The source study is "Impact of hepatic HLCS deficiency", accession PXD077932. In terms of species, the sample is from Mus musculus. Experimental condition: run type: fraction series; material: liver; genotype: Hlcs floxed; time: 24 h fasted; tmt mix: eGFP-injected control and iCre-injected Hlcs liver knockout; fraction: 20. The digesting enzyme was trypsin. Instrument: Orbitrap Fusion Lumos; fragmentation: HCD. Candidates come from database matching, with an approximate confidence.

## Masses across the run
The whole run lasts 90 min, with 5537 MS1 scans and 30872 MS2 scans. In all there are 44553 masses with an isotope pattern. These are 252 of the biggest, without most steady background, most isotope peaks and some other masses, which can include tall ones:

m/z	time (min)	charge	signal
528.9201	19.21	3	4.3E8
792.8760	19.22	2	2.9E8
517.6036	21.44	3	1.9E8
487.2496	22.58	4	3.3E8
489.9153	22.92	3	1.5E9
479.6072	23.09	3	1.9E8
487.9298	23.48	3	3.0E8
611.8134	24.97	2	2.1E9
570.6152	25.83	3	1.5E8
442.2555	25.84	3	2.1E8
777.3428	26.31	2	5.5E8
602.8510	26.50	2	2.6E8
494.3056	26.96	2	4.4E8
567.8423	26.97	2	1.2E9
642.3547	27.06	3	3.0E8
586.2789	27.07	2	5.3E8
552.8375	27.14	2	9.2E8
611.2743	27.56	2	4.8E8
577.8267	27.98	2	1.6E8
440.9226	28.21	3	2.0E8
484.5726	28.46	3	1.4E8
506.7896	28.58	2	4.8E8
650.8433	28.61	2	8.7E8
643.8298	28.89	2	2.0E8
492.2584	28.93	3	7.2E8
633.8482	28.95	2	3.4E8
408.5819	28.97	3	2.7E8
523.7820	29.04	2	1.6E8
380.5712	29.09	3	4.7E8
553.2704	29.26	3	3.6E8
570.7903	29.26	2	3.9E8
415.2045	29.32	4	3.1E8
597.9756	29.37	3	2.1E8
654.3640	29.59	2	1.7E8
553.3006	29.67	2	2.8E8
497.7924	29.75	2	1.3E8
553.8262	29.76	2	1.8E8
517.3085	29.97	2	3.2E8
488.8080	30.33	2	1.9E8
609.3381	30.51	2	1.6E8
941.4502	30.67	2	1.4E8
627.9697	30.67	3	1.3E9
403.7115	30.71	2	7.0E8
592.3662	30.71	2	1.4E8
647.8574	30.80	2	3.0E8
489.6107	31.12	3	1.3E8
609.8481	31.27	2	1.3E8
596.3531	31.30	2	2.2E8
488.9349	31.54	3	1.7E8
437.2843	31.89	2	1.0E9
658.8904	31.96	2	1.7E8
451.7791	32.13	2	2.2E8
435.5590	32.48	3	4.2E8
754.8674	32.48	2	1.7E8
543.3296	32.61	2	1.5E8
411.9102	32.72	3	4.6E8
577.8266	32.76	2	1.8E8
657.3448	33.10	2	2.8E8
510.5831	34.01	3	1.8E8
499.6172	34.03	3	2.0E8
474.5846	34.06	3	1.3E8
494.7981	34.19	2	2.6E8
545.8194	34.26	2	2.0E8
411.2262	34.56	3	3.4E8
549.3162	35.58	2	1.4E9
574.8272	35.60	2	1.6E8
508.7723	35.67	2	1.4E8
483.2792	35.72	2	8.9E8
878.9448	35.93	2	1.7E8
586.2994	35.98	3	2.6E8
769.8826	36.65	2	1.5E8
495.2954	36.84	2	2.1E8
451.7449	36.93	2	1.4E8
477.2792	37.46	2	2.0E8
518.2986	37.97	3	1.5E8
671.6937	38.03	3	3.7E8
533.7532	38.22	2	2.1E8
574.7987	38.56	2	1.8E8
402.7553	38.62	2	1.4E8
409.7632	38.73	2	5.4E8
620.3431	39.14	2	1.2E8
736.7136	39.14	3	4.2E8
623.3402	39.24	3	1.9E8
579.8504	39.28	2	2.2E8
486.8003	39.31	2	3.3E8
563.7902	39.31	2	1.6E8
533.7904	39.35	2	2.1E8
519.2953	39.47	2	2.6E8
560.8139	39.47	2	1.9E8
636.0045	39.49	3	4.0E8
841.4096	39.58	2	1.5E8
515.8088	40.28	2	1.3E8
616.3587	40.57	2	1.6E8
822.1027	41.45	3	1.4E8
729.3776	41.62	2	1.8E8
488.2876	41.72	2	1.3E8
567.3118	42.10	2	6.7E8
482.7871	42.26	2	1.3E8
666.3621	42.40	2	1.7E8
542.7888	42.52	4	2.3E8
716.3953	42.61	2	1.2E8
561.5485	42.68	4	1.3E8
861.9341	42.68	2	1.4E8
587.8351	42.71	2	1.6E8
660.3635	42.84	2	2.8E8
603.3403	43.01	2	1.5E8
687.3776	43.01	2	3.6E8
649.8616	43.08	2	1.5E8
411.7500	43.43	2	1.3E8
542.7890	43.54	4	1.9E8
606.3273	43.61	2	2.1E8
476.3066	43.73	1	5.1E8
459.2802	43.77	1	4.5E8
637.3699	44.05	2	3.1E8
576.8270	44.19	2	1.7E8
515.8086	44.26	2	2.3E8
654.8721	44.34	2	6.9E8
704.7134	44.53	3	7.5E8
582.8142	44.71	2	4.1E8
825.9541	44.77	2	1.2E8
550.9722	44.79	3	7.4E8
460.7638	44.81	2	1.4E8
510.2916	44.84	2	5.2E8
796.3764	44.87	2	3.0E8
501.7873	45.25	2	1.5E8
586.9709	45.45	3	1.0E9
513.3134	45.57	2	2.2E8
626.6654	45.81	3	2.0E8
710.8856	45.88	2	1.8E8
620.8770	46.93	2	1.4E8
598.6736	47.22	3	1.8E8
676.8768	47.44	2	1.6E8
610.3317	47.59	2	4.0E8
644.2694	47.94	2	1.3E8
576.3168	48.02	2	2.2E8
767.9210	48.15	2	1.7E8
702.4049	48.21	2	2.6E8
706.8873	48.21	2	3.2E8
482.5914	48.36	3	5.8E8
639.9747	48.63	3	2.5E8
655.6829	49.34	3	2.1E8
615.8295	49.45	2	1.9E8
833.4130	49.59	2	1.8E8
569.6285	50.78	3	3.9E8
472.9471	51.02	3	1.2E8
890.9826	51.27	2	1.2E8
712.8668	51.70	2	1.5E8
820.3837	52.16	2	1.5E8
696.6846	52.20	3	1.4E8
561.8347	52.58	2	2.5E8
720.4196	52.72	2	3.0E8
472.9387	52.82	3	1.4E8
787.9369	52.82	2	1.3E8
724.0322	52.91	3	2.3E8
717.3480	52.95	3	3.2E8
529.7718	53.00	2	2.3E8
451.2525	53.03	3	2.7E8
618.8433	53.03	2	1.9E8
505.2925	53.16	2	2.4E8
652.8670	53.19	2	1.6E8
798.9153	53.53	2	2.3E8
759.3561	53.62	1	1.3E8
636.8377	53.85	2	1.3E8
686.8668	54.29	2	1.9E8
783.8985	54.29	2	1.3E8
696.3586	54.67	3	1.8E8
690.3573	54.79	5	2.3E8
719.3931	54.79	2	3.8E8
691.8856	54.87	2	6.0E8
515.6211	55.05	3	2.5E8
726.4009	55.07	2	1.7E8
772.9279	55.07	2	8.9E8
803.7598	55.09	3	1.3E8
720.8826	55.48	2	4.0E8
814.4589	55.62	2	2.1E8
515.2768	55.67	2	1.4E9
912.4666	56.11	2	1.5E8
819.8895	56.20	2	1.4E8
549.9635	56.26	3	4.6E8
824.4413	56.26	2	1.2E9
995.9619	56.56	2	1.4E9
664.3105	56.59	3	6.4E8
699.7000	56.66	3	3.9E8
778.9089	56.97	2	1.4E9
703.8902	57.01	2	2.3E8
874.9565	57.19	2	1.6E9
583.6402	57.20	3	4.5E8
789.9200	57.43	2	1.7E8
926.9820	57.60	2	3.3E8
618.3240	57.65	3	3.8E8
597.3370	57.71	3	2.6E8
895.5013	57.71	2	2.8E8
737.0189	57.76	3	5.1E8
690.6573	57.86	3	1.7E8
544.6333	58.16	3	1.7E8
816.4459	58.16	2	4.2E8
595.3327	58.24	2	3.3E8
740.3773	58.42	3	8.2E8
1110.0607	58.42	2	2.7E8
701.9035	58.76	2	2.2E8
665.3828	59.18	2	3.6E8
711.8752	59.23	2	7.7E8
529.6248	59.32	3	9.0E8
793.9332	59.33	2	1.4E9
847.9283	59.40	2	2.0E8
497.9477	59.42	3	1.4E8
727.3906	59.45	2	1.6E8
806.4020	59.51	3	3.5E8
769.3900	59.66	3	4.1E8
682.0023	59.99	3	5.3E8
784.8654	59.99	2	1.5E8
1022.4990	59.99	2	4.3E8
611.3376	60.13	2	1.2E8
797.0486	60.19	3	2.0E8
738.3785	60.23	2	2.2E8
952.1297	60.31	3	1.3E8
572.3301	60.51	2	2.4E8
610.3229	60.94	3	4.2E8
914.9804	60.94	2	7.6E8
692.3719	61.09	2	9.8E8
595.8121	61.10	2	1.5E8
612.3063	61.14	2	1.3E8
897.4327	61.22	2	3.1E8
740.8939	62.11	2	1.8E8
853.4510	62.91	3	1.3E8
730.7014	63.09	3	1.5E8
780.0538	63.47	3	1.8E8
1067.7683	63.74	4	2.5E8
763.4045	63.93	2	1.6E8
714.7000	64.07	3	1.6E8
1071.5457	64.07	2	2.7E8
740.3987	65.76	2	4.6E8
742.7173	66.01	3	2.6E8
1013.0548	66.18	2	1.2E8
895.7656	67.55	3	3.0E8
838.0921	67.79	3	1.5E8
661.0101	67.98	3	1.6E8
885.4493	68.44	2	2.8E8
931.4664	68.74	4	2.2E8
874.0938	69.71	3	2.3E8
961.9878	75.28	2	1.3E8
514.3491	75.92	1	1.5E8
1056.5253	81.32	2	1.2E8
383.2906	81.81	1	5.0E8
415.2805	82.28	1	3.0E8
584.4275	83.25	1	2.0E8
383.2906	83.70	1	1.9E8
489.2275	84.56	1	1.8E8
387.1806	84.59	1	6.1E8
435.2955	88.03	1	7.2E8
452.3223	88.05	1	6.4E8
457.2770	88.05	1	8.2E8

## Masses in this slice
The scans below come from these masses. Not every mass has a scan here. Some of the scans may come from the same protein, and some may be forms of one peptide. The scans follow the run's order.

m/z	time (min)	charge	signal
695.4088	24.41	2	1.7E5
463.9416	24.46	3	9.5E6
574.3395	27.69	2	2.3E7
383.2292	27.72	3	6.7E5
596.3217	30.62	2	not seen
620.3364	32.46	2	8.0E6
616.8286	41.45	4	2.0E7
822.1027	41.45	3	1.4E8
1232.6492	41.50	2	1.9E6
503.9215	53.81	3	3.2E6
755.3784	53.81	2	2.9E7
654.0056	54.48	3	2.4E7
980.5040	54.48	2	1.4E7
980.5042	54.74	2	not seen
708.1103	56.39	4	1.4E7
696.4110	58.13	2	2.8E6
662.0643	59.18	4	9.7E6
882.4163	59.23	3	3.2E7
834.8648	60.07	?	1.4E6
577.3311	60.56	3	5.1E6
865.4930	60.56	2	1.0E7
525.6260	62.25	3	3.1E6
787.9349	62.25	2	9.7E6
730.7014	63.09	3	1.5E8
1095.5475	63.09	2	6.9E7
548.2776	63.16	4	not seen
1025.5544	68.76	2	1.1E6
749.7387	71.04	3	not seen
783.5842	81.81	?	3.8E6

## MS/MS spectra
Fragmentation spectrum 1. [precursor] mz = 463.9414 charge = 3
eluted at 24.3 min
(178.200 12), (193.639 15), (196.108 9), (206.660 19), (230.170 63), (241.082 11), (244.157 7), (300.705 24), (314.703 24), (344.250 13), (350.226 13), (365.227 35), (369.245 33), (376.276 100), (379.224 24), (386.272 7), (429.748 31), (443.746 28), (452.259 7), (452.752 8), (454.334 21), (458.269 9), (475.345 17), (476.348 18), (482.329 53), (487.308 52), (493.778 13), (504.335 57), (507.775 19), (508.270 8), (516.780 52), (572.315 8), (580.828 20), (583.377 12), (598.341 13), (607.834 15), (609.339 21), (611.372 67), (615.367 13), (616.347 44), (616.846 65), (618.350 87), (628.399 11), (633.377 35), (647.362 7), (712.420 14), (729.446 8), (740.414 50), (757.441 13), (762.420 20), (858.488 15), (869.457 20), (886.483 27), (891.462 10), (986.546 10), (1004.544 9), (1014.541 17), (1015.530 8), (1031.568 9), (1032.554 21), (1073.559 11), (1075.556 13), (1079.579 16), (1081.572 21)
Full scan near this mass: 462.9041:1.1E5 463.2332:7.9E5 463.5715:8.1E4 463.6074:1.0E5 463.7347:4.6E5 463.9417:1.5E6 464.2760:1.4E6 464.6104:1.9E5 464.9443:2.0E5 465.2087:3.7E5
Call: [TMT6plex]-RIEEEQK[TMT6plex], strong / [TMT6plex]-RLEEEQK[TMT6plex], very weak
The sequence fits with Ile and with Leu.
Protein: Tyrosine-protein phosphatase non-receptor type 11 (Ptpn11, P35235) (or a close relative)
Fragment matches (top candidate): 193.639 -> b1++ | 230.170 -> intact tag | 244.157 -> y2-NH3++ | 314.703 -> b3++ | 376.276 -> y1 | 379.224 -> b4++ | 386.272 -> b1 | 443.746 -> b5++ | 458.269 -> p-NH3+++ | 482.329 -> b2-NH3 | 487.308 -> y2-NH3 | 504.335 -> y2 | 507.775 -> b6++ | 611.372 -> b3-NH3 | 615.367 -> y3-H2O | 616.347 -> y3-NH3 | 628.399 -> b3 | 633.377 -> y3 | 729.446 -> a4 | 740.414 -> b4-NH3 | 757.441 -> b4 | 762.420 -> y4 | 858.488 -> a5 | 869.457 -> b5-NH3 | 886.483 -> b5 | 891.462 -> y5 | 986.546 -> a6 | 1004.544 -> y6 | 1014.541 -> b6

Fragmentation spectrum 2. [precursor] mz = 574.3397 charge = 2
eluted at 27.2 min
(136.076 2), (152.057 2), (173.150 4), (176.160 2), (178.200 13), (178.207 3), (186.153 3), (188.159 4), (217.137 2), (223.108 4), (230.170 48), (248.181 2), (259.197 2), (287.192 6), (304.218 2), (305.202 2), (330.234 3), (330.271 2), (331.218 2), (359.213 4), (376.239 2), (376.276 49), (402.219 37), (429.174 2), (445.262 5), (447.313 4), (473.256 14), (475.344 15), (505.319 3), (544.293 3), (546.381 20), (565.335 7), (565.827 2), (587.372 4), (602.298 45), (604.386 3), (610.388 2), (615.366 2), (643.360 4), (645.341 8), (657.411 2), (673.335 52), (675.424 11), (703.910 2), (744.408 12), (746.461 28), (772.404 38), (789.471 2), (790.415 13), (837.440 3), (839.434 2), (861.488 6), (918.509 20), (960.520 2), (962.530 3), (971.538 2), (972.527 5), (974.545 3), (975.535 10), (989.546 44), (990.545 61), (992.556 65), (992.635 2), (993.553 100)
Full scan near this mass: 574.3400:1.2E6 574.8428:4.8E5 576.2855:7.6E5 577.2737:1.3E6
Call: [TMT6plex]-GDAEAVK[TMT6plex], very strong
Protein: Legumain (Lgmn, O89017)
Fragment matches: 230.170 -> intact tag | 259.197 -> a1 | 287.192 -> b1 | 376.276 -> y1 | 402.219 -> b2 | 445.262 -> a3 | 473.256 -> b3 | 475.344 -> y2 | 546.381 -> y3 | 565.335 -> p-H2O++ | 565.827 -> p-NH3++ | 602.298 -> b4 | 645.341 -> a5 | 657.411 -> y4-H2O | 673.335 -> b5 | 675.424 -> y4 | 744.408 -> a6 | 746.461 -> y5 | 772.404 -> b6 | 861.488 -> y6

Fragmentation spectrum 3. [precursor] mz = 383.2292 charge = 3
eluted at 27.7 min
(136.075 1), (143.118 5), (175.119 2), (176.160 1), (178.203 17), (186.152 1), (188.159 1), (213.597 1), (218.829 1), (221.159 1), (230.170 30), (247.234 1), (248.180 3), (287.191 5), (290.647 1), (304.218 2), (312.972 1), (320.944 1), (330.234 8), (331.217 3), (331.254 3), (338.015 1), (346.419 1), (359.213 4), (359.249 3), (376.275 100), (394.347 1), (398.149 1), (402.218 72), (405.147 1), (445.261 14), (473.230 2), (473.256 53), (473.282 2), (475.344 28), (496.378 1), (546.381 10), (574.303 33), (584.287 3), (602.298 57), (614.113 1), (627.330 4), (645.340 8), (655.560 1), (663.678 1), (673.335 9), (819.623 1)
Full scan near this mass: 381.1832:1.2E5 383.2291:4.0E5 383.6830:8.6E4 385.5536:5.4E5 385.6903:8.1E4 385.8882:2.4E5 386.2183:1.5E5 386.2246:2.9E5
Same neutral mass as scan 2, in a different charge state. Recurring here: that scan's b1, b2, b3, b4, b5, y1, y2 and y3.
Call: [TMT6plex]-GDAEAVK[TMT6plex], very strong
Protein: Legumain (Lgmn, O89017)
Fragment matches: 230.170 -> intact tag | 287.191 -> b1 | 359.249 -> y1-NH3 | 376.275 -> y1 | 402.218 -> b2 | 445.261 -> a3 | 473.256 -> b3 | 475.344 -> y2 | 546.381 -> y3 | 574.303 -> a4 | 584.287 -> b4-H2O | 602.298 -> b4 | 645.340 -> a5 | 673.335 -> b5

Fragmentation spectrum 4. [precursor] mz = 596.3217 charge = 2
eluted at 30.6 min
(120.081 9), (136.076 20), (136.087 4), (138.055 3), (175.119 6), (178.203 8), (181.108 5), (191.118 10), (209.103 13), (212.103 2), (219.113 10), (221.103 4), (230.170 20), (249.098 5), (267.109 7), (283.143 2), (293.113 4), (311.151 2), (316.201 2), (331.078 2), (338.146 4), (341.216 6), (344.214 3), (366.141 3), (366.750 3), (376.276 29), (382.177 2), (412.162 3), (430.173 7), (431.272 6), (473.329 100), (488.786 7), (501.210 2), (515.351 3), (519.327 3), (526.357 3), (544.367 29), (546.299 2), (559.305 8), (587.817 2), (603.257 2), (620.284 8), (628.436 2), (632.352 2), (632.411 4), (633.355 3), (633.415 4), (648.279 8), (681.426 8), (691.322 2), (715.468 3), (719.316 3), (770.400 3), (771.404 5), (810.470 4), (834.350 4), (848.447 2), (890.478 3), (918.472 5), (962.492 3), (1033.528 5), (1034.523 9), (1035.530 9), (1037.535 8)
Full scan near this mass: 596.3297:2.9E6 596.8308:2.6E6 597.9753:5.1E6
Call: AFYEHAPK[TMT6plex], very strong
Protein: Complement C3 (C3, P01027)
Fragment matches: 120.081 -> Imm-F | 136.076 -> Imm-Y | 181.108 -> int HA-CO | 191.118 -> a2 | 209.103 -> int HA | 219.113 -> b2 | 230.170 -> intact tag | 249.098 -> int EH-H2O | 267.109 -> int EH | 293.113 -> int YE | 338.146 -> int EHA | 341.216 -> y4++ | 376.276 -> y1 | 382.177 -> b3 | 412.162 -> int YEH-H2O | 430.173 -> int YEH | 473.329 -> y2 | 501.210 -> int YEHA | 526.357 -> y3-H2O | 544.367 -> y3 | 620.284 -> a5 | 648.279 -> b5 | 681.426 -> y4 | 691.322 -> a6 | 719.316 -> b6 | 810.470 -> y5

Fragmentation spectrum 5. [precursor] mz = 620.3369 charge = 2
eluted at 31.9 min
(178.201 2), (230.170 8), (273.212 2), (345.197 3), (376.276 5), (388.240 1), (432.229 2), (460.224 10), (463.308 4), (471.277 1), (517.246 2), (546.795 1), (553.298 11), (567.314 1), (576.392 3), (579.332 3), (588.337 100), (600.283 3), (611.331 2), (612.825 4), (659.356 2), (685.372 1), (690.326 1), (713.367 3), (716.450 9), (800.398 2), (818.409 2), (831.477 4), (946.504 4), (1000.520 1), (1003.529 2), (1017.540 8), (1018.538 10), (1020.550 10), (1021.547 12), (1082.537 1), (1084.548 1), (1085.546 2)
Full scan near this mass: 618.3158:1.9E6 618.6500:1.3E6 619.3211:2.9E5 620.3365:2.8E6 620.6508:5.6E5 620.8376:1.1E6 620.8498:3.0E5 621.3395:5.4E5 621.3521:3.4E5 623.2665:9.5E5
Call: [TMT6plex]-DDGM[Oxidation]LSK[TMT6plex], strong
Protein: Complement C3 (C3, P01027)
Fragment matches: 230.170 -> intact tag | 345.197 -> b1 | 376.276 -> y1 | 432.229 -> a2 | 460.224 -> b2 | 463.308 -> y2 | 517.246 -> b3 | 576.392 -> y3 | 588.337 -> p-CH4SO++ | 600.283 -> b4-CH4SO | 611.331 -> p-H2O++ | 713.367 -> b5-CH4SO | 716.450 -> y5-CH4SO | 800.398 -> b6-CH4SO | 831.477 -> y6-CH4SO

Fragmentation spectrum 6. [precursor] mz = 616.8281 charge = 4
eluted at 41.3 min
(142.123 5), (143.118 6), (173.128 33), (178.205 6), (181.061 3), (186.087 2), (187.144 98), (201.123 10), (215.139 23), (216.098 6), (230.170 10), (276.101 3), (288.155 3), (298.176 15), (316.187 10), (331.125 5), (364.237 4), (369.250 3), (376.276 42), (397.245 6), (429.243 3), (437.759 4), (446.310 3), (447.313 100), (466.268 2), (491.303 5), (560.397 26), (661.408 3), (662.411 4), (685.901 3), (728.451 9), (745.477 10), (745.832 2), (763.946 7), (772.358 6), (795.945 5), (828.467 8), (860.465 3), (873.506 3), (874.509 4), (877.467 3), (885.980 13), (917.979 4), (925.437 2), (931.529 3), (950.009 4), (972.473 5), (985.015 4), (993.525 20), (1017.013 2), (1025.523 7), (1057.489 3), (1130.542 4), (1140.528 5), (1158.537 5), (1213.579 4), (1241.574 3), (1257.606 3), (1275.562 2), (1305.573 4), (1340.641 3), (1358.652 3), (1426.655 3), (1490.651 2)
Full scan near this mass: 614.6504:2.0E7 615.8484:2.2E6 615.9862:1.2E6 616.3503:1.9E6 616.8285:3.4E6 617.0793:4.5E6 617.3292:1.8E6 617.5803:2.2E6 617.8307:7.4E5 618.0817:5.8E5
Call: TITVSQDEGVRPSTTM[Oxidation]QGLAK[TMT6plex], strong / TITVSQDEGVRP[Oxidation]STTMQGLAK[TMT6plex], very weak
The doubt is over which residue is modified.
Protein: 3-ketoacyl-CoA thiolase A, peroxisomal (Acaa1a, Q921H8) (or a close relative)
Fragment matches (top candidate): 173.128 -> int TV-CO | 186.087 -> int QG | 187.144 -> a2 | 201.123 -> int TV | 215.139 -> b2 | 216.098 -> int SQ | 230.170 -> intact tag | 276.101 -> int M[Oxidation]Q | 288.155 -> int TVS | 298.176 -> b3-H2O | 316.187 -> b3 | 331.125 -> int SQD | 376.276 -> y1 | 397.245 -> b4-H2O | 447.313 -> y2 | 560.397 -> y3 | 728.451 -> y5-NH3 | 745.477 -> y5 | 763.946 -> y13-CH4SO++ | 795.945 -> y13++ | 828.467 -> y14-CH4SO++ | 860.465 -> y14++ | 885.980 -> y15-CH4SO++ | 917.979 -> y15++ | 993.525 -> y17-CH4SO++ | 1017.013 -> y17-NH3++ | 1025.523 -> y17++

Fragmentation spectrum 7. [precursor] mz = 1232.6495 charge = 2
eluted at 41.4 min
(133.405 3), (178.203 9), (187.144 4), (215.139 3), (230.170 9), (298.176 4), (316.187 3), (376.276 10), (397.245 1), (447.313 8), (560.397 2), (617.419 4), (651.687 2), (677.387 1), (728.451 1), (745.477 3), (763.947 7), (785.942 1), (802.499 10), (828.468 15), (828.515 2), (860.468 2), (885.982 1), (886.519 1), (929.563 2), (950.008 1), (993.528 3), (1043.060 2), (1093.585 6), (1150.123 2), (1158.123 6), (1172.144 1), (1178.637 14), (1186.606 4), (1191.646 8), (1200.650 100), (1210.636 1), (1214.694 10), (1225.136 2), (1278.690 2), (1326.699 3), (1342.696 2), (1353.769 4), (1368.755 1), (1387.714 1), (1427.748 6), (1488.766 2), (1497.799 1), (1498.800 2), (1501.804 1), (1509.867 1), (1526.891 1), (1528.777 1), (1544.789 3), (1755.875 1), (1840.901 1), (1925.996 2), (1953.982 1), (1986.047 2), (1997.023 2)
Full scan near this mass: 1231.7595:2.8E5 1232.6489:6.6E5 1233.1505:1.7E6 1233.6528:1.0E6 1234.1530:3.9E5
The same neutral mass as scan 6, in a different charge state and at about the same time. Shared peaks include scan 6's b2, b3, y1, y2, y3, y5 and y14++.
Call: TITVSQDEGVRPSTTM[Oxidation]QGLAK[TMT6plex], strong
Protein: 3-ketoacyl-CoA thiolase A, peroxisomal (Acaa1a, Q921H8) (or a close relative)
Fragment matches: 187.144 -> a2 | 215.139 -> b2 | 230.170 -> intact tag | 298.176 -> b3-H2O | 316.187 -> b3 | 376.276 -> y1 | 397.245 -> b4-H2O | 447.313 -> y2 | 560.397 -> y3 | 617.419 -> y4 | 728.451 -> y5-NH3 | 745.477 -> y5 | 828.468 -> y14-CH4SO++ | 828.515 -> y6-CH4SO | 860.468 -> y14++ | 929.563 -> y7-CH4SO | 1186.606 -> b11 | 1200.650 -> p-CH4SO++ | 1214.694 -> y10-CH4SO | 1278.690 -> y10 | 1526.891 -> y13-CH4SO | 1840.901 -> b18-CH4SO | 1953.982 -> b19-CH4SO | 1986.047 -> y17-CH4SO

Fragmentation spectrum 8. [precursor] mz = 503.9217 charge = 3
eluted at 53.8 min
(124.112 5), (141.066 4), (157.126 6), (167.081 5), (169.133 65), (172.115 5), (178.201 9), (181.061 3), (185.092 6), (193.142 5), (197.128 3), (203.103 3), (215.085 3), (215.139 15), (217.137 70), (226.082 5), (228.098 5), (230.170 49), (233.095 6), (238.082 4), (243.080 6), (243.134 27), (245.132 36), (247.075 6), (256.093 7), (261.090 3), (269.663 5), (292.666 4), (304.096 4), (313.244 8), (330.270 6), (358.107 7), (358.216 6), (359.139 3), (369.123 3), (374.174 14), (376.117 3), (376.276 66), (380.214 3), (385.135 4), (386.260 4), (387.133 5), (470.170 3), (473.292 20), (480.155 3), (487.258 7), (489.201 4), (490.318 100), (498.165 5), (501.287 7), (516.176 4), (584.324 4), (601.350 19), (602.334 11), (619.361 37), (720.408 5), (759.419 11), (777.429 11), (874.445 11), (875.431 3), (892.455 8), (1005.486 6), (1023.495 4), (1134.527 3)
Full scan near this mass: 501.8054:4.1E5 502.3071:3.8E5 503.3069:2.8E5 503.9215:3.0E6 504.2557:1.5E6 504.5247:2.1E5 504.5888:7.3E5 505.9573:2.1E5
Call: LMIEMDGTENK[TMT6plex], very strong
Protein: Alpha-enolase (Eno1, P17182)
Fragment matches: 215.139 -> int IE-CO | 217.137 -> a2 | 230.170 -> intact tag | 233.095 -> int EM-CO | 243.080 -> int EM-H2O | 243.134 -> int IE | 245.132 -> b2 | 247.075 -> int MD | 261.090 -> int EM | 304.096 -> int MDG | 358.107 -> int EMD-H2O | 358.216 -> b3 | 374.174 -> int MIE | 376.117 -> int EMD | 376.276 -> y1 | 380.214 -> y5-H2O++ | 473.292 -> y2-NH3 | 487.258 -> b4 | 489.201 -> int IEMD | 490.318 -> y2 | 601.350 -> y3-H2O | 602.334 -> y3-NH3 | 619.361 -> y3 | 720.408 -> y4 | 759.419 -> y5-H2O | 777.429 -> y5 | 874.445 -> y6-H2O | 875.431 -> y6-NH3 | 892.455 -> y6 | 1005.486 -> y7-H2O | 1023.495 -> y7 | 1134.527 -> y8-H2O

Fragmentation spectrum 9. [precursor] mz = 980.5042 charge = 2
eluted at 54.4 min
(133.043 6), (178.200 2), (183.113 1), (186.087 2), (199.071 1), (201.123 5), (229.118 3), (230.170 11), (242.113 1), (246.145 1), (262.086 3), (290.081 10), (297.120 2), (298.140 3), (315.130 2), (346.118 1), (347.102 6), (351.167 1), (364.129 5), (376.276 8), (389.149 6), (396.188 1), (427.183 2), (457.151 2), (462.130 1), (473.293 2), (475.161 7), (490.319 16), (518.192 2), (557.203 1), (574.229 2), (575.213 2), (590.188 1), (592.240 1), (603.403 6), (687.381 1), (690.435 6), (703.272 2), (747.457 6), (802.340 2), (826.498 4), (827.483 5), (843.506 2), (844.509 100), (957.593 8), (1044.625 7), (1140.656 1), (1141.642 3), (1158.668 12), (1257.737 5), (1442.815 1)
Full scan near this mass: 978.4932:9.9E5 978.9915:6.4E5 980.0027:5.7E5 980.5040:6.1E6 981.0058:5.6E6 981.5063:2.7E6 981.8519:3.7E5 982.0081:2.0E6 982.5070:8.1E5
Call: DIC[Carbamidomethyl]EGQVNSLPGSINK[TMT6plex], very strong
Protein: Complement C3 (C3, P01027)
Fragment matches: 133.043 -> Imm-C(cam) | 186.087 -> int GQ | 201.123 -> a2 | 229.118 -> b2 | 230.170 -> intact tag | 242.113 -> int PGS | 262.086 -> int C[Carbamidomethyl]E-CO | 290.081 -> int C[Carbamidomethyl]E | 297.120 -> int EGQ-H2O | 315.130 -> int EGQ | 347.102 -> int C[Carbamidomethyl]EG | 376.276 -> y1 | 389.149 -> b3 | 473.293 -> y2-NH3 | 475.161 -> int C[Carbamidomethyl]EGQ | 490.319 -> y2 | 518.192 -> b4 | 557.203 -> b5-H2O | 575.213 -> b5 | 603.403 -> y3 | 690.435 -> y4 | 703.272 -> b6 | 747.457 -> y5 | 802.340 -> b7 | 826.498 -> y6-H2O | 827.483 -> y6-NH3 | 844.509 -> y6 | 957.593 -> y7 | 1044.625 -> y8 | 1140.656 -> y9-H2O | 1141.642 -> y9-NH3 | 1158.668 -> y9 | 1257.737 -> y10 | 1442.815 -> y12

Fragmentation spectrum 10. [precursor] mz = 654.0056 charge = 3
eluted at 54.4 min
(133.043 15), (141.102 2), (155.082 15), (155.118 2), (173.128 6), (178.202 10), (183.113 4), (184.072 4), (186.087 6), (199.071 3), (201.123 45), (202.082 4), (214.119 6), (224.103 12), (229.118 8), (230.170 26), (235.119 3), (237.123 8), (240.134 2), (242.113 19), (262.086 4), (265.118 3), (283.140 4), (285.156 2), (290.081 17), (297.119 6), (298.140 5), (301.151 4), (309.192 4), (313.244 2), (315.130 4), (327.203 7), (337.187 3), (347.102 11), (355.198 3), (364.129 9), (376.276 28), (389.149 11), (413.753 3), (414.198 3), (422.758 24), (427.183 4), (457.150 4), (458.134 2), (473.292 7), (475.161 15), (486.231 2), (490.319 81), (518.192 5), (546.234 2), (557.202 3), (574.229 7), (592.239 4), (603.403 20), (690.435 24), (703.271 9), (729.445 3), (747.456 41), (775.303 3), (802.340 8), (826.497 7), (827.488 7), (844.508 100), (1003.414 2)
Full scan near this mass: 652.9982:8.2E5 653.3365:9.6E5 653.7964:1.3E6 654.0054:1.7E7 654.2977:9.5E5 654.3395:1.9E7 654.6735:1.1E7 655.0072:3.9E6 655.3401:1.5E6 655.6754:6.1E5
The same neutral mass as scan 9, in a different charge state and at about the same time. Shared peaks include that scan's b6, b7, y1, y2, y3, y4, y5 and y6.
Call: DIC[Carbamidomethyl]EGQVNSLPGSINK[TMT6plex], very strong
Protein: Complement C3 (C3, P01027)
Fragment matches: 133.043 -> Imm-C(cam) | 155.082 -> int PG | 184.072 -> int NS-H2O | 186.087 -> int GQ | 201.123 -> a2 | 202.082 -> int NS | 214.119 -> int VN | 224.103 -> int PGS-H2O | 229.118 -> b2 | 230.170 -> intact tag | 242.113 -> int PGS | 262.086 -> int C[Carbamidomethyl]E-CO | 283.140 -> int VNS-H2O | 285.156 -> int GQV | 290.081 -> int C[Carbamidomethyl]E | 297.119 -> int EGQ-H2O | 301.151 -> int VNS | 315.130 -> int EGQ | 347.102 -> int C[Carbamidomethyl]EG | 355.198 -> int SLPG | 376.276 -> y1 | 389.149 -> b3 | 413.753 -> y6-H2O++ | 414.198 -> int EGQV | 422.758 -> y6++ | 473.292 -> y2-NH3 | 475.161 -> int C[Carbamidomethyl]EGQ | 490.319 -> y2 | 518.192 -> b4 | 557.202 -> b5-H2O | 603.403 -> y3 | 690.435 -> y4 | 703.271 -> b6 | 729.445 -> y5-H2O | 747.456 -> y5 | 802.340 -> b7 | 826.497 -> y6-H2O | 827.488 -> y6-NH3 | 844.508 -> y6 | 1003.414 -> b9

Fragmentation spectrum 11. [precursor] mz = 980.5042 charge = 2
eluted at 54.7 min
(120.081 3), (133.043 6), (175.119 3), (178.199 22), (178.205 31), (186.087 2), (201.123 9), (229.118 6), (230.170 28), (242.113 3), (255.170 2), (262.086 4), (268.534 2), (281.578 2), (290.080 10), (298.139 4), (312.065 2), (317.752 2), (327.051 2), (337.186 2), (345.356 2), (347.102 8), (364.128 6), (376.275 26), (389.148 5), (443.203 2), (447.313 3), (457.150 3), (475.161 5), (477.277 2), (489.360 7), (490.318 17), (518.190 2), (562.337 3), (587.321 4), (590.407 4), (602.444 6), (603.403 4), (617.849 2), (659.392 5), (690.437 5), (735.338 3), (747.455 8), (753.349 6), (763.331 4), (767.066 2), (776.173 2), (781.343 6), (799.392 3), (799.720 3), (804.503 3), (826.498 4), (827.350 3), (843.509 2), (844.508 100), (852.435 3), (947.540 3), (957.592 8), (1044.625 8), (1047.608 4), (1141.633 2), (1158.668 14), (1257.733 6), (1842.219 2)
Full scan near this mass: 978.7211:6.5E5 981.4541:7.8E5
The same precursor as scan 9 and at about the same time. The peaks in common include scan 9's y3, y4, y5, y6, y7, y8, y9 and y10.
Call: DIC[Carbamidomethyl]EGQVNSLPGSINK[TMT6plex], very strong
Protein: Complement C3 (C3, P01027)
Fragment matches: 133.043 -> Imm-C(cam) | 186.087 -> int GQ | 201.123 -> a2 | 229.118 -> b2 | 230.170 -> intact tag | 242.113 -> int PGS | 262.086 -> int C[Carbamidomethyl]E-CO | 290.080 -> int C[Carbamidomethyl]E | 347.102 -> int C[Carbamidomethyl]EG | 376.275 -> y1 | 389.148 -> b3 | 475.161 -> int C[Carbamidomethyl]EGQ | 490.318 -> y2 | 518.190 -> b4 | 603.403 -> y3 | 690.437 -> y4 | 747.455 -> y5 | 826.498 -> y6-H2O | 844.508 -> y6 | 957.592 -> y7 | 1044.625 -> y8 | 1141.633 -> y9-NH3 | 1158.668 -> y9 | 1257.733 -> y10

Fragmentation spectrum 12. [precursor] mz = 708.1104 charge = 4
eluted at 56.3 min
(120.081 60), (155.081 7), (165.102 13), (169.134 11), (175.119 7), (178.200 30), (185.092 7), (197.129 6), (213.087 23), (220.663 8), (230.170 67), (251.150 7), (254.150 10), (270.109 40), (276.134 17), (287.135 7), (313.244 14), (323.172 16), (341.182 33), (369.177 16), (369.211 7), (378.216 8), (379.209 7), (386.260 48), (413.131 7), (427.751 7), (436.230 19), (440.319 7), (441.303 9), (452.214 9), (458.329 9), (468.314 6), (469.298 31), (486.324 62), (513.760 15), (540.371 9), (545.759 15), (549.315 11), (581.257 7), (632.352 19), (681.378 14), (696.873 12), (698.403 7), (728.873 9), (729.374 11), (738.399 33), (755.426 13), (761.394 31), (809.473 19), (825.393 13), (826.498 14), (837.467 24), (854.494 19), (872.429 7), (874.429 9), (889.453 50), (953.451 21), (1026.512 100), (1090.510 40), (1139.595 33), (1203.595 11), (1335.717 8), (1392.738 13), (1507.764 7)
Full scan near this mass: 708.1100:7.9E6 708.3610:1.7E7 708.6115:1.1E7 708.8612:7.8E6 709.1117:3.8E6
Call: QK[TMT6plex]PDGVFQEDGPVIHQEM[Oxidation]IGGFR, very strong
Protein: Complement C3 (C3, P01027)
Fragment matches: 120.081 -> Imm-F | 175.119 -> y1 | 230.170 -> intact tag | 254.150 -> int GPV | 270.109 -> int PDG | 369.177 -> int PDGV | 369.211 -> b5-H2O++ | 378.216 -> b5++ | 379.209 -> y3 | 427.751 -> b6++ | 436.230 -> y4 | 458.329 -> a2 | 468.314 -> b2-H2O | 469.298 -> b2-NH3 | 486.324 -> b2 | 513.760 -> y9-CH4SO++ | 545.759 -> y9++ | 549.315 -> y5 | 632.352 -> y6-CH4SO | 681.378 -> b4-NH3 | 696.873 -> y13-CH4SO++ | 698.403 -> b4 | 728.873 -> y13++ | 729.374 -> y13++ 13C | 738.399 -> b5-NH3 | 755.426 -> b5 | 761.394 -> y7-CH4SO | 825.393 -> y7 | 826.498 -> a6 | 837.467 -> b6-NH3 | 854.494 -> b6 | 889.453 -> y8-CH4SO | 953.451 -> y8 | 1026.512 -> y9-CH4SO | 1090.510 -> y9 | 1139.595 -> y10-CH4SO | 1203.595 -> y10 | 1335.717 -> y12-CH4SO | 1392.738 -> y13-CH4SO | 1507.764 -> y14-CH4SO

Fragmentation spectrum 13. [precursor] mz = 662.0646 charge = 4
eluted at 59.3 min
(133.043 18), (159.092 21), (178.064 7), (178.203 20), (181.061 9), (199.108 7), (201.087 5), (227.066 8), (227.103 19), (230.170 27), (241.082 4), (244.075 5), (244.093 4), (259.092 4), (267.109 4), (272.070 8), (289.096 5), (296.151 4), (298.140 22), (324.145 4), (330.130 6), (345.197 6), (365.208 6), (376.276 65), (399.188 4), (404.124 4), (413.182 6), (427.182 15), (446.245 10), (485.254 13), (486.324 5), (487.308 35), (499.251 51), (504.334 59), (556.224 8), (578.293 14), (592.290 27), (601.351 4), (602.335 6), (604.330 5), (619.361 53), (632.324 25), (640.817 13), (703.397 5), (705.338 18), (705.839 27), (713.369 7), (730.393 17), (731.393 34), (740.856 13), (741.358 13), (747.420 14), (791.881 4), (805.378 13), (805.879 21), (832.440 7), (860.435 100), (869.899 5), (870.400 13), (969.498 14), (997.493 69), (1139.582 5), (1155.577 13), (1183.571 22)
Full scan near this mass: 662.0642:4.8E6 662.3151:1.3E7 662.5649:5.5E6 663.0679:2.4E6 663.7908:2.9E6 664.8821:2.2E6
Call: [TMT6plex]-DTWVEHWPEAEEC[Carbamidomethyl]QDQK[TMT6plex], very strong
Protein: Complement C3 (C3, P01027)
Fragment matches: 133.043 -> Imm-C(cam) | 159.092 -> Imm-W | 199.108 -> int PE-CO | 201.087 -> int EA | 227.103 -> int PE | 230.170 -> intact tag | 241.082 -> int EE-H2O | 244.093 -> int QD | 259.092 -> int EE | 267.109 -> int EH | 289.096 -> int C[Carbamidomethyl]Q | 296.151 -> int HW-CO | 298.140 -> int PEA | 324.145 -> int HW | 330.130 -> int EAE | 345.197 -> b1 | 365.208 -> y4-H2O++ | 376.276 -> y1 | 404.124 -> int C[Carbamidomethyl]QD | 413.182 -> int WPE | 427.182 -> int PEAE | 446.245 -> b2 | 486.324 -> y2-H2O | 487.308 -> y2-NH3 | 499.251 -> b6++ | 504.334 -> y2 | 556.224 -> int PEAEE | 592.290 -> b7++ | 601.351 -> y3-H2O | 602.335 -> y3-NH3 | 604.330 -> a3 | 619.361 -> y3 | 632.324 -> b3 | 640.817 -> b8++ | 703.397 -> a4 | 705.338 -> b9++ | 705.839 -> b9++ 13C | 730.393 -> y4-NH3 | 731.393 -> b4 | 740.856 -> b10++ | 741.358 -> b10++ 13C | 747.420 -> y4 | 805.378 -> b11++ | 805.879 -> b11++ 13C | 832.440 -> a5 | 860.435 -> b5 | 869.899 -> b12++ | 969.498 -> a6 | 997.493 -> b6 | 1155.577 -> a7 | 1183.571 -> b7

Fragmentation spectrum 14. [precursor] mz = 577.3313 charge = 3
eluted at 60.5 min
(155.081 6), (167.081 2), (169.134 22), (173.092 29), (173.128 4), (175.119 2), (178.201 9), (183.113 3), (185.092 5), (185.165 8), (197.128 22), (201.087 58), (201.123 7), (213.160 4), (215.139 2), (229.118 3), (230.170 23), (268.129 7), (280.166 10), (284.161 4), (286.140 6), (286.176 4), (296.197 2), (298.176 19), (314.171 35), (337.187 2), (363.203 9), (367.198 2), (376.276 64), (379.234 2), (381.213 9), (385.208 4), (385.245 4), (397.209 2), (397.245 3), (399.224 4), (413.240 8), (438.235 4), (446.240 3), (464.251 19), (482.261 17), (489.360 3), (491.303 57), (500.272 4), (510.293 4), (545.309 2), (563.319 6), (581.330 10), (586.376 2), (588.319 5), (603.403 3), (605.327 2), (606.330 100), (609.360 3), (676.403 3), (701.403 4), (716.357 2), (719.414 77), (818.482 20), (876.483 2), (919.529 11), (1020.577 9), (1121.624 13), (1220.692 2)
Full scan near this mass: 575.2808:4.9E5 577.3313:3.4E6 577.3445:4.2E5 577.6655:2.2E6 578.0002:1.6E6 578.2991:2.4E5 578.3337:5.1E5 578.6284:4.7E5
Call: AEIVPVTTTVLDDK[TMT6plex], very strong
Protein: 3-ketoacyl-CoA thiolase A, peroxisomal (Acaa1a, Q921H8)
Fragment matches: 169.134 -> int VP-CO | 173.092 -> a2 | 173.128 -> int VT-CO | 183.113 -> int VT-H2O | 185.165 -> int IV-CO | 197.128 -> int VP | 201.087 -> b2 | 201.123 -> int VT | 213.160 -> int IV | 229.118 -> int LD | 230.170 -> intact tag | 280.166 -> int PVT-H2O | 286.176 -> a3 | 296.197 -> int VPV | 298.176 -> int PVT | 314.171 -> b3 | 376.276 -> y1 | 385.245 -> a4 | 397.245 -> int VPVT | 399.224 -> int PVTT | 413.240 -> b4 | 491.303 -> y2 | 500.272 -> int PVTTT | 510.293 -> b5 | 588.319 -> y3-H2O | 606.330 -> y3 | 609.360 -> b6 | 701.403 -> y4-H2O | 719.414 -> y4 | 818.482 -> y5 | 919.529 -> y6 | 1020.577 -> y7 | 1121.624 -> y8 | 1220.692 -> y9

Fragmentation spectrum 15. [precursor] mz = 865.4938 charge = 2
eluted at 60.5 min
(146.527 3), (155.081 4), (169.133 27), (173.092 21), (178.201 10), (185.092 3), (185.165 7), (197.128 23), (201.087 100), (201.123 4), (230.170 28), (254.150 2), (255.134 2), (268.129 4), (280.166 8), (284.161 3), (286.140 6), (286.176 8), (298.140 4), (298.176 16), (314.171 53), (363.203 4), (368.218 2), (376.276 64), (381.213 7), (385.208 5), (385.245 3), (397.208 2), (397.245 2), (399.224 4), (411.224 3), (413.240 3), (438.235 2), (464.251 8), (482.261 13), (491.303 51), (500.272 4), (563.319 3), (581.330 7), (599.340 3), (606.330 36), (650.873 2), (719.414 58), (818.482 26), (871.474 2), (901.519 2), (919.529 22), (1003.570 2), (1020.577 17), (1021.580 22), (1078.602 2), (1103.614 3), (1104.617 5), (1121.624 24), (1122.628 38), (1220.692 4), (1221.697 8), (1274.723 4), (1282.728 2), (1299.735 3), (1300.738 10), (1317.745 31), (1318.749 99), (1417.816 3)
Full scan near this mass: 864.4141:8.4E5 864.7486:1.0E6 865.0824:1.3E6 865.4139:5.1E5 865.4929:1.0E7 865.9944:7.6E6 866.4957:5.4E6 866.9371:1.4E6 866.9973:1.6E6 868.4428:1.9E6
Same neutral mass as scan 14, at another charge and at about the same time. Recurring here: that scan's y2, y3, y4, y5, y6, y7, y8 and y9.
Call: AEIVPVTTTVLDDK[TMT6plex], very strong
Protein: 3-ketoacyl-CoA thiolase A, peroxisomal (Acaa1a, Q921H8)
Fragment matches: 169.133 -> int VP-CO | 173.092 -> a2 | 197.128 -> int VP | 201.087 -> b2 | 201.123 -> int VT | 230.170 -> intact tag | 280.166 -> int PVT-H2O | 286.176 -> a3 | 298.176 -> int PVT | 314.171 -> b3 | 376.276 -> y1 | 385.245 -> a4 | 397.245 -> int VPVT | 399.224 -> int PVTT | 413.240 -> b4 | 491.303 -> y2 | 500.272 -> int PVTTT | 599.340 -> int PVTTTV | 606.330 -> y3 | 719.414 -> y4 | 818.482 -> y5 | 901.519 -> y6-H2O | 919.529 -> y6 | 1020.577 -> y7 | 1103.614 -> y8-H2O | 1104.617 -> y8-H2O 13C | 1121.624 -> y8 | 1220.692 -> y9 | 1299.735 -> y10-H2O | 1317.745 -> y10

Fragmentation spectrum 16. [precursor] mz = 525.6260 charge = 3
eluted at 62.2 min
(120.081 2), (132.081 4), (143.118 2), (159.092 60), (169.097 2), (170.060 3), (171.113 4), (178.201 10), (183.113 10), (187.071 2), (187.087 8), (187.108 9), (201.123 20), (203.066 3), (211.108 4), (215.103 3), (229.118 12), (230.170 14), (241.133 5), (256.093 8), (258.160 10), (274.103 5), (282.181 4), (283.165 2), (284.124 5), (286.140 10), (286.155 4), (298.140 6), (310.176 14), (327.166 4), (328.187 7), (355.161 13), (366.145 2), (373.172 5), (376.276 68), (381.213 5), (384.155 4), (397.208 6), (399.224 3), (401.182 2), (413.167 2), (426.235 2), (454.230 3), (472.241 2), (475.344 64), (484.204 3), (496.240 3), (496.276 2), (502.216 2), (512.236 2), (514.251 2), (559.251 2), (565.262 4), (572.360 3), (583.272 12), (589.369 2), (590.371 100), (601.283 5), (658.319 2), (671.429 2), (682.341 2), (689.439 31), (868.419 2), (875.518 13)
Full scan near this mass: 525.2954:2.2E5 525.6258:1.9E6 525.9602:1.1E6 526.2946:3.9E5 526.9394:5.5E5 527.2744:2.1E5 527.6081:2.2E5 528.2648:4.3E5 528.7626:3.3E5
Call: EVVADSVWVDVK[TMT6plex], very strong
Protein: Complement C3 (C3, P01027)
Fragment matches: 143.118 -> int VA-CO | 159.092 -> Imm-W | 169.097 -> int SV-H2O | 171.113 -> int VA | 187.071 -> int AD | 187.108 -> int SV | 201.123 -> a2 | 203.066 -> int DS | 211.108 -> b2-H2O | 215.103 -> int VD | 229.118 -> b2 | 230.170 -> intact tag | 256.093 -> int ADS-H2O | 258.160 -> int VW-CO | 274.103 -> int ADS | 286.140 -> int VAD | 286.155 -> int VW | 310.176 -> b3-H2O | 328.187 -> b3 | 373.172 -> int VADS | 376.276 -> y1 | 381.213 -> b4-H2O | 399.224 -> b4 | 401.182 -> int WVD | 475.344 -> y2 | 496.240 -> b5-H2O | 514.251 -> b5 | 572.360 -> y3-H2O | 583.272 -> b6-H2O | 590.371 -> y3 | 601.283 -> b6 | 671.429 -> y4-H2O | 682.341 -> b7-H2O | 689.439 -> y4 | 868.419 -> b8-H2O | 875.518 -> y5

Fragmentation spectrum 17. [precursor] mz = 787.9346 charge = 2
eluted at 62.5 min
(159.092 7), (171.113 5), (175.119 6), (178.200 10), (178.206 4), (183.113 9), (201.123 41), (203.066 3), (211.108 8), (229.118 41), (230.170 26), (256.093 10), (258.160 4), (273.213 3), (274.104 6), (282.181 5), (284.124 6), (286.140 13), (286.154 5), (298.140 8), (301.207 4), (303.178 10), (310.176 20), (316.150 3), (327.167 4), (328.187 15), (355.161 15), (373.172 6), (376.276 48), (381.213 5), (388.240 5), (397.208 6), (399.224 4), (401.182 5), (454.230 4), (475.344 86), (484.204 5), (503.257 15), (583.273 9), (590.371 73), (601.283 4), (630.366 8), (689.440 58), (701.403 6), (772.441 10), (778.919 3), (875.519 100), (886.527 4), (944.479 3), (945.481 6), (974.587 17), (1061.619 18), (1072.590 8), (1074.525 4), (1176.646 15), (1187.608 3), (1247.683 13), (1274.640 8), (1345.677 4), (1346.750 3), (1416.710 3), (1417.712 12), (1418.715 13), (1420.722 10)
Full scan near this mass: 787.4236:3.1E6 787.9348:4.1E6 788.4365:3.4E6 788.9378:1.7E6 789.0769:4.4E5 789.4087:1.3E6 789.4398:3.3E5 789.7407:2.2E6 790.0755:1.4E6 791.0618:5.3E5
The same neutral mass as scan 16, at another charge and at about the same time. Recurring here: scan 16's b3, b4, b6, y1, y2, y3, y4 and y5.
Call: EVVADSVWVDVK[TMT6plex], very strong
Protein: Complement C3 (C3, P01027)
Fragment matches: 159.092 -> Imm-W | 171.113 -> int VA | 201.123 -> a2 | 203.066 -> int DS | 211.108 -> b2-H2O | 229.118 -> b2 | 230.170 -> intact tag | 256.093 -> int ADS-H2O | 258.160 -> int VW-CO | 274.104 -> int ADS | 286.140 -> int VAD | 286.154 -> int VW | 310.176 -> b3-H2O | 328.187 -> b3 | 373.172 -> int VADS | 376.276 -> y1 | 381.213 -> b4-H2O | 399.224 -> b4 | 401.182 -> int WVD | 475.344 -> y2 | 583.273 -> b6-H2O | 590.371 -> y3 | 601.283 -> b6 | 689.440 -> y4 | 875.519 -> y5 | 974.587 -> y6 | 1061.619 -> y7 | 1176.646 -> y8 | 1247.683 -> y9 | 1346.750 -> y10

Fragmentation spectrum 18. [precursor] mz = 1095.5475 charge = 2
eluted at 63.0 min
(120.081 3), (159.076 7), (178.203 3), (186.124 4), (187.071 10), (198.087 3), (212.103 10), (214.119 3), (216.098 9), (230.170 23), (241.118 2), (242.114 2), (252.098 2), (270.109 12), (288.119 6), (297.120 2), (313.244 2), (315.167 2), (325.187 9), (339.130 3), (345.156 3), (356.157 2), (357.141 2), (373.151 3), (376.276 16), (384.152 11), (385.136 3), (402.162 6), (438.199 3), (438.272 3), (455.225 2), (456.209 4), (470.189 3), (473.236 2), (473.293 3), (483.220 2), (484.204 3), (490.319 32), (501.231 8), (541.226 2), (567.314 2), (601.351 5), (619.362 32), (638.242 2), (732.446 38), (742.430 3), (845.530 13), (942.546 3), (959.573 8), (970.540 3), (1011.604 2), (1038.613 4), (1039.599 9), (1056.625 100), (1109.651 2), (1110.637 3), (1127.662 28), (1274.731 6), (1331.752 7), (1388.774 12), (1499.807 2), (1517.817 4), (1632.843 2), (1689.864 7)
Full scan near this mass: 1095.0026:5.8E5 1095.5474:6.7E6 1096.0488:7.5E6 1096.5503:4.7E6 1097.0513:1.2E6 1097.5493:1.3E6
Call: DATNVGDEGGFAPNILENK[TMT6plex], very strong
Protein: Alpha-enolase (Eno1, P17182)
Fragment matches: 120.081 -> Imm-F | 159.076 -> a2 | 186.124 -> int NV-CO | 187.071 -> b2 | 198.087 -> int TN-H2O | 212.103 -> int PN | 214.119 -> int NV | 216.098 -> int TN | 230.170 -> intact tag | 270.109 -> b3-H2O | 288.119 -> b3 | 315.167 -> int TNV | 325.187 -> int PNI | 376.276 -> y1 | 384.152 -> b4-H2O | 385.136 -> b4-NH3 | 402.162 -> b4 | 438.272 -> int PNIL | 473.236 -> a5 | 473.293 -> y2-NH3 | 483.220 -> b5-H2O | 484.204 -> b5-NH3 | 490.319 -> y2 | 501.231 -> b5 | 541.226 -> b6-NH3 | 567.314 -> int PNILE | 601.351 -> y3-H2O | 619.362 -> y3 | 732.446 -> y4 | 845.530 -> y5 | 942.546 -> y6-NH3 | 959.573 -> y6 | 1038.613 -> y7-H2O | 1039.599 -> y7-NH3 | 1056.625 -> y7 | 1109.651 -> y8-H2O | 1110.637 -> y8-NH3 | 1127.662 -> y8 | 1274.731 -> y9 | 1331.752 -> y10 | 1388.774 -> y11 | 1499.807 -> y12-H2O | 1517.817 -> y12 | 1632.843 -> y13 | 1689.864 -> y14

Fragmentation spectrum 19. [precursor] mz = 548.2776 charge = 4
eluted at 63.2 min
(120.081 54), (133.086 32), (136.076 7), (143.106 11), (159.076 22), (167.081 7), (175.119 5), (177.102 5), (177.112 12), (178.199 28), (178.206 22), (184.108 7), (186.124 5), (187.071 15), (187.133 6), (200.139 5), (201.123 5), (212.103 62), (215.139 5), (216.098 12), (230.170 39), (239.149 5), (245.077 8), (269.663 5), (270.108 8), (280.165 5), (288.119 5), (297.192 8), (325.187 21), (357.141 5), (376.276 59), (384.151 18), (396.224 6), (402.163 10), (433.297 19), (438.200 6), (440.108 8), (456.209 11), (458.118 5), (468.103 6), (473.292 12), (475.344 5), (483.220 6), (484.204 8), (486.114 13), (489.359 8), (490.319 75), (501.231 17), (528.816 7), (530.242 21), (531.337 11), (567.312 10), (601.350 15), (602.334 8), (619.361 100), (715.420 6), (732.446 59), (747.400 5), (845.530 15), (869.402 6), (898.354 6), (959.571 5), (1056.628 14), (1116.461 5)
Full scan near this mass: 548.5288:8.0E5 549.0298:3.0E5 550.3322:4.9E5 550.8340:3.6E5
The same neutral mass as scan 18, in a different charge state and at about the same time. The peaks in common include scan 18's b5, y1, y2, y3, y4, y5, y6 and y7.
Call: DATNVGDEGGFAPNILENK[TMT6plex], very strong
Protein: Alpha-enolase (Eno1, P17182)
Fragment matches: 120.081 -> Imm-F | 159.076 -> a2 | 184.108 -> int PN-CO | 187.071 -> b2 | 212.103 -> int PN | 216.098 -> int TN | 230.170 -> intact tag | 245.077 -> int DE | 270.108 -> b3-H2O | 288.119 -> b3 | 325.187 -> int PNI | 376.276 -> y1 | 384.151 -> b4-H2O | 396.224 -> int APNI | 402.163 -> b4 | 473.292 -> y2-NH3 | 483.220 -> b5-H2O | 484.204 -> b5-NH3 | 490.319 -> y2 | 501.231 -> b5 | 528.816 -> y7++ | 567.312 -> int PNILE | 601.350 -> y3-H2O | 602.334 -> y3-NH3 | 619.361 -> y3 | 715.420 -> y4-NH3 | 732.446 -> y4 | 845.530 -> y5 | 898.354 -> b10-H2O | 959.571 -> y6 | 1056.628 -> y7 | 1116.461 -> b12-H2O

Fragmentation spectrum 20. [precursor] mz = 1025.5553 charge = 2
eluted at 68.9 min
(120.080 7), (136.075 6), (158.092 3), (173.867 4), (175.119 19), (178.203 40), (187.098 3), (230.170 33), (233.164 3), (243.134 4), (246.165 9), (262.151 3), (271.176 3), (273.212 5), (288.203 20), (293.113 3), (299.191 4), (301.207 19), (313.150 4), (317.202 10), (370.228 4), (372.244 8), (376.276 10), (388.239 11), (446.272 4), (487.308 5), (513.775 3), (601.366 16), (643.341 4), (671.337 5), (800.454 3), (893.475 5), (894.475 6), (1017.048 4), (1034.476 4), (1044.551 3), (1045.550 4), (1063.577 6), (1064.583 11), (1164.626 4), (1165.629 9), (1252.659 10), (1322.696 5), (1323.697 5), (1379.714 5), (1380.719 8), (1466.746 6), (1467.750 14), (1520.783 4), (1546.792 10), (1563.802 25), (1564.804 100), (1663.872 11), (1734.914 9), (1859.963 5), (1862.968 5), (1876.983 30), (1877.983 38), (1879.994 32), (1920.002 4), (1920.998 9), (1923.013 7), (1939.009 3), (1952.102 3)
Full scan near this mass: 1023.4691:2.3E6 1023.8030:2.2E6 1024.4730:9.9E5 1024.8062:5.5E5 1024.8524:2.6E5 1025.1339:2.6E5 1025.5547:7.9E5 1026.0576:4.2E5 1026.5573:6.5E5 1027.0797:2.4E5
Call: unknown

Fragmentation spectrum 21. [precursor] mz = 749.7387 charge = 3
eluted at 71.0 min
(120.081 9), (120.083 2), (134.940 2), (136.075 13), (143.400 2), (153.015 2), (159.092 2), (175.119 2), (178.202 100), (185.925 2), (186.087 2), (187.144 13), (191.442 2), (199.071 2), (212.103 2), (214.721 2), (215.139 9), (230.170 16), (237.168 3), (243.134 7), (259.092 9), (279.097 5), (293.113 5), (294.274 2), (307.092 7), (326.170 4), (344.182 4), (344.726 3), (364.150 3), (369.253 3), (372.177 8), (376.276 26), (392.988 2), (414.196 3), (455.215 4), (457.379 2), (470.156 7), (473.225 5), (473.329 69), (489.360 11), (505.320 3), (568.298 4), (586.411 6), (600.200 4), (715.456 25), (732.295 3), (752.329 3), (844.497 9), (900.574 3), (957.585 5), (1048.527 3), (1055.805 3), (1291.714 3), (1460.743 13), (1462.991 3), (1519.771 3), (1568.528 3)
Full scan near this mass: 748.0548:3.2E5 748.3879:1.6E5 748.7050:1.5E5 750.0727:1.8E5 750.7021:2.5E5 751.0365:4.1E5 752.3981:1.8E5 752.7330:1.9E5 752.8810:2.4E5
Call: TLEELYLDANQIEELPK[TMT6plex], very strong
Protein: Erbin (Erbin, Q80TH2) (or a close relative)
Fragment matches: 136.075 -> Imm-Y | 186.087 -> int AN | 187.144 -> a2 | 215.139 -> b2 | 230.170 -> intact tag | 237.168 -> y2++ | 243.134 -> int LE | 259.092 -> int EE | 326.170 -> b3-H2O | 344.182 -> b3 | 372.177 -> int LEE | 376.276 -> y1 | 414.196 -> int LDAN | 455.215 -> b4-H2O | 473.225 -> b4 | 473.329 -> y2 | 568.298 -> b5-H2O | 586.411 -> y3 | 715.456 -> y4 | 844.497 -> y5 | 957.585 -> y6 | 1048.527 -> b9

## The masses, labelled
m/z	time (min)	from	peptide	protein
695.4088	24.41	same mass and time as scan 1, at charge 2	[TMT6plex]-RIEEEQK[TMT6plex]	Ptpn11 (or a close relative)
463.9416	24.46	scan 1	[TMT6plex]-RIEEEQK[TMT6plex]	Ptpn11 (or a close relative)
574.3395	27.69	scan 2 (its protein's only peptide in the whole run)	[TMT6plex]-GDAEAVK[TMT6plex]	Lgmn (rests on one peptide)
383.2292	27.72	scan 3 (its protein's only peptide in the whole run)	[TMT6plex]-GDAEAVK[TMT6plex]	Lgmn (rests on one peptide)
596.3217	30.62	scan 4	AFYEHAPK[TMT6plex]	C3
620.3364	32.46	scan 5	[TMT6plex]-DDGM[Oxidation]LSK[TMT6plex]	C3
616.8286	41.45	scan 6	TITVSQDEGVRPSTTM[Oxidation]QGLAK[TMT6plex] (site uncertain)	Acaa1a (or a close relative)
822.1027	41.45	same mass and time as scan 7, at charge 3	TITVSQDEGVRPSTTM[Oxidation]QGLAK[TMT6plex]	Acaa1a (or a close relative)
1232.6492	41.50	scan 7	TITVSQDEGVRPSTTM[Oxidation]QGLAK[TMT6plex]	Acaa1a (or a close relative)
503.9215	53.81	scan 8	LMIEMDGTENK[TMT6plex]	Eno1
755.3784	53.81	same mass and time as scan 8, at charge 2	LMIEMDGTENK[TMT6plex]	Eno1
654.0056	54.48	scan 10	DIC[Carbamidomethyl]EGQVNSLPGSINK[TMT6plex]	C3
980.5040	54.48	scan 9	DIC[Carbamidomethyl]EGQVNSLPGSINK[TMT6plex]	C3
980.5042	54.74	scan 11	DIC[Carbamidomethyl]EGQVNSLPGSINK[TMT6plex]	C3
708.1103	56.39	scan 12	QK[TMT6plex]PDGVFQEDGPVIHQEM[Oxidation]IGGFR	C3
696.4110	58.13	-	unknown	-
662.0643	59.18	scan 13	[TMT6plex]-DTWVEHWPEAEEC[Carbamidomethyl]QDQK[TMT6plex]	C3
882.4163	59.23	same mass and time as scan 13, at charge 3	[TMT6plex]-DTWVEHWPEAEEC[Carbamidomethyl]QDQK[TMT6plex]	C3
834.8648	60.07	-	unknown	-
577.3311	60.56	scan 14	AEIVPVTTTVLDDK[TMT6plex]	Acaa1a
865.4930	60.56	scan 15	AEIVPVTTTVLDDK[TMT6plex]	Acaa1a
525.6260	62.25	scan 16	EVVADSVWVDVK[TMT6plex]	C3
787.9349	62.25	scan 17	EVVADSVWVDVK[TMT6plex]	C3
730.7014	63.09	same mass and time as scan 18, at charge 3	DATNVGDEGGFAPNILENK[TMT6plex]	Eno1
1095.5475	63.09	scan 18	DATNVGDEGGFAPNILENK[TMT6plex]	Eno1
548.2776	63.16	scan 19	DATNVGDEGGFAPNILENK[TMT6plex]	Eno1
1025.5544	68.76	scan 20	unknown	-
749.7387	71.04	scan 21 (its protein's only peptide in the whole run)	TLEELYLDANQIEELPK[TMT6plex]	Erbin (or a close relative) (rests on one peptide)
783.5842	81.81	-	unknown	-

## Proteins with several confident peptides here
- Scans 4, 5, 9, 10, 11, 12, 13, 16 and 17: 6 peptides of Complement C3 (C3, P01027). These scans cover residues 209-216, 545-556, 1112-1134, 1156-1171, 1498-1504 and 1625-1641 of its 1663 residues.
- Scans 6, 7, 14 and 15: 2 peptides of 3-ketoacyl-CoA thiolase A, peroxisomal (Acaa1a, Q921H8). These scans cover residues 221-234 and 239-259 of its 424 residues. 1 of the peptides could also come from a close relative.
- Scans 8, 18 and 19: 2 peptides of Alpha-enolase (Eno1, P17182). These scans cover residues 93-103 and 203-221 of its 434 residues.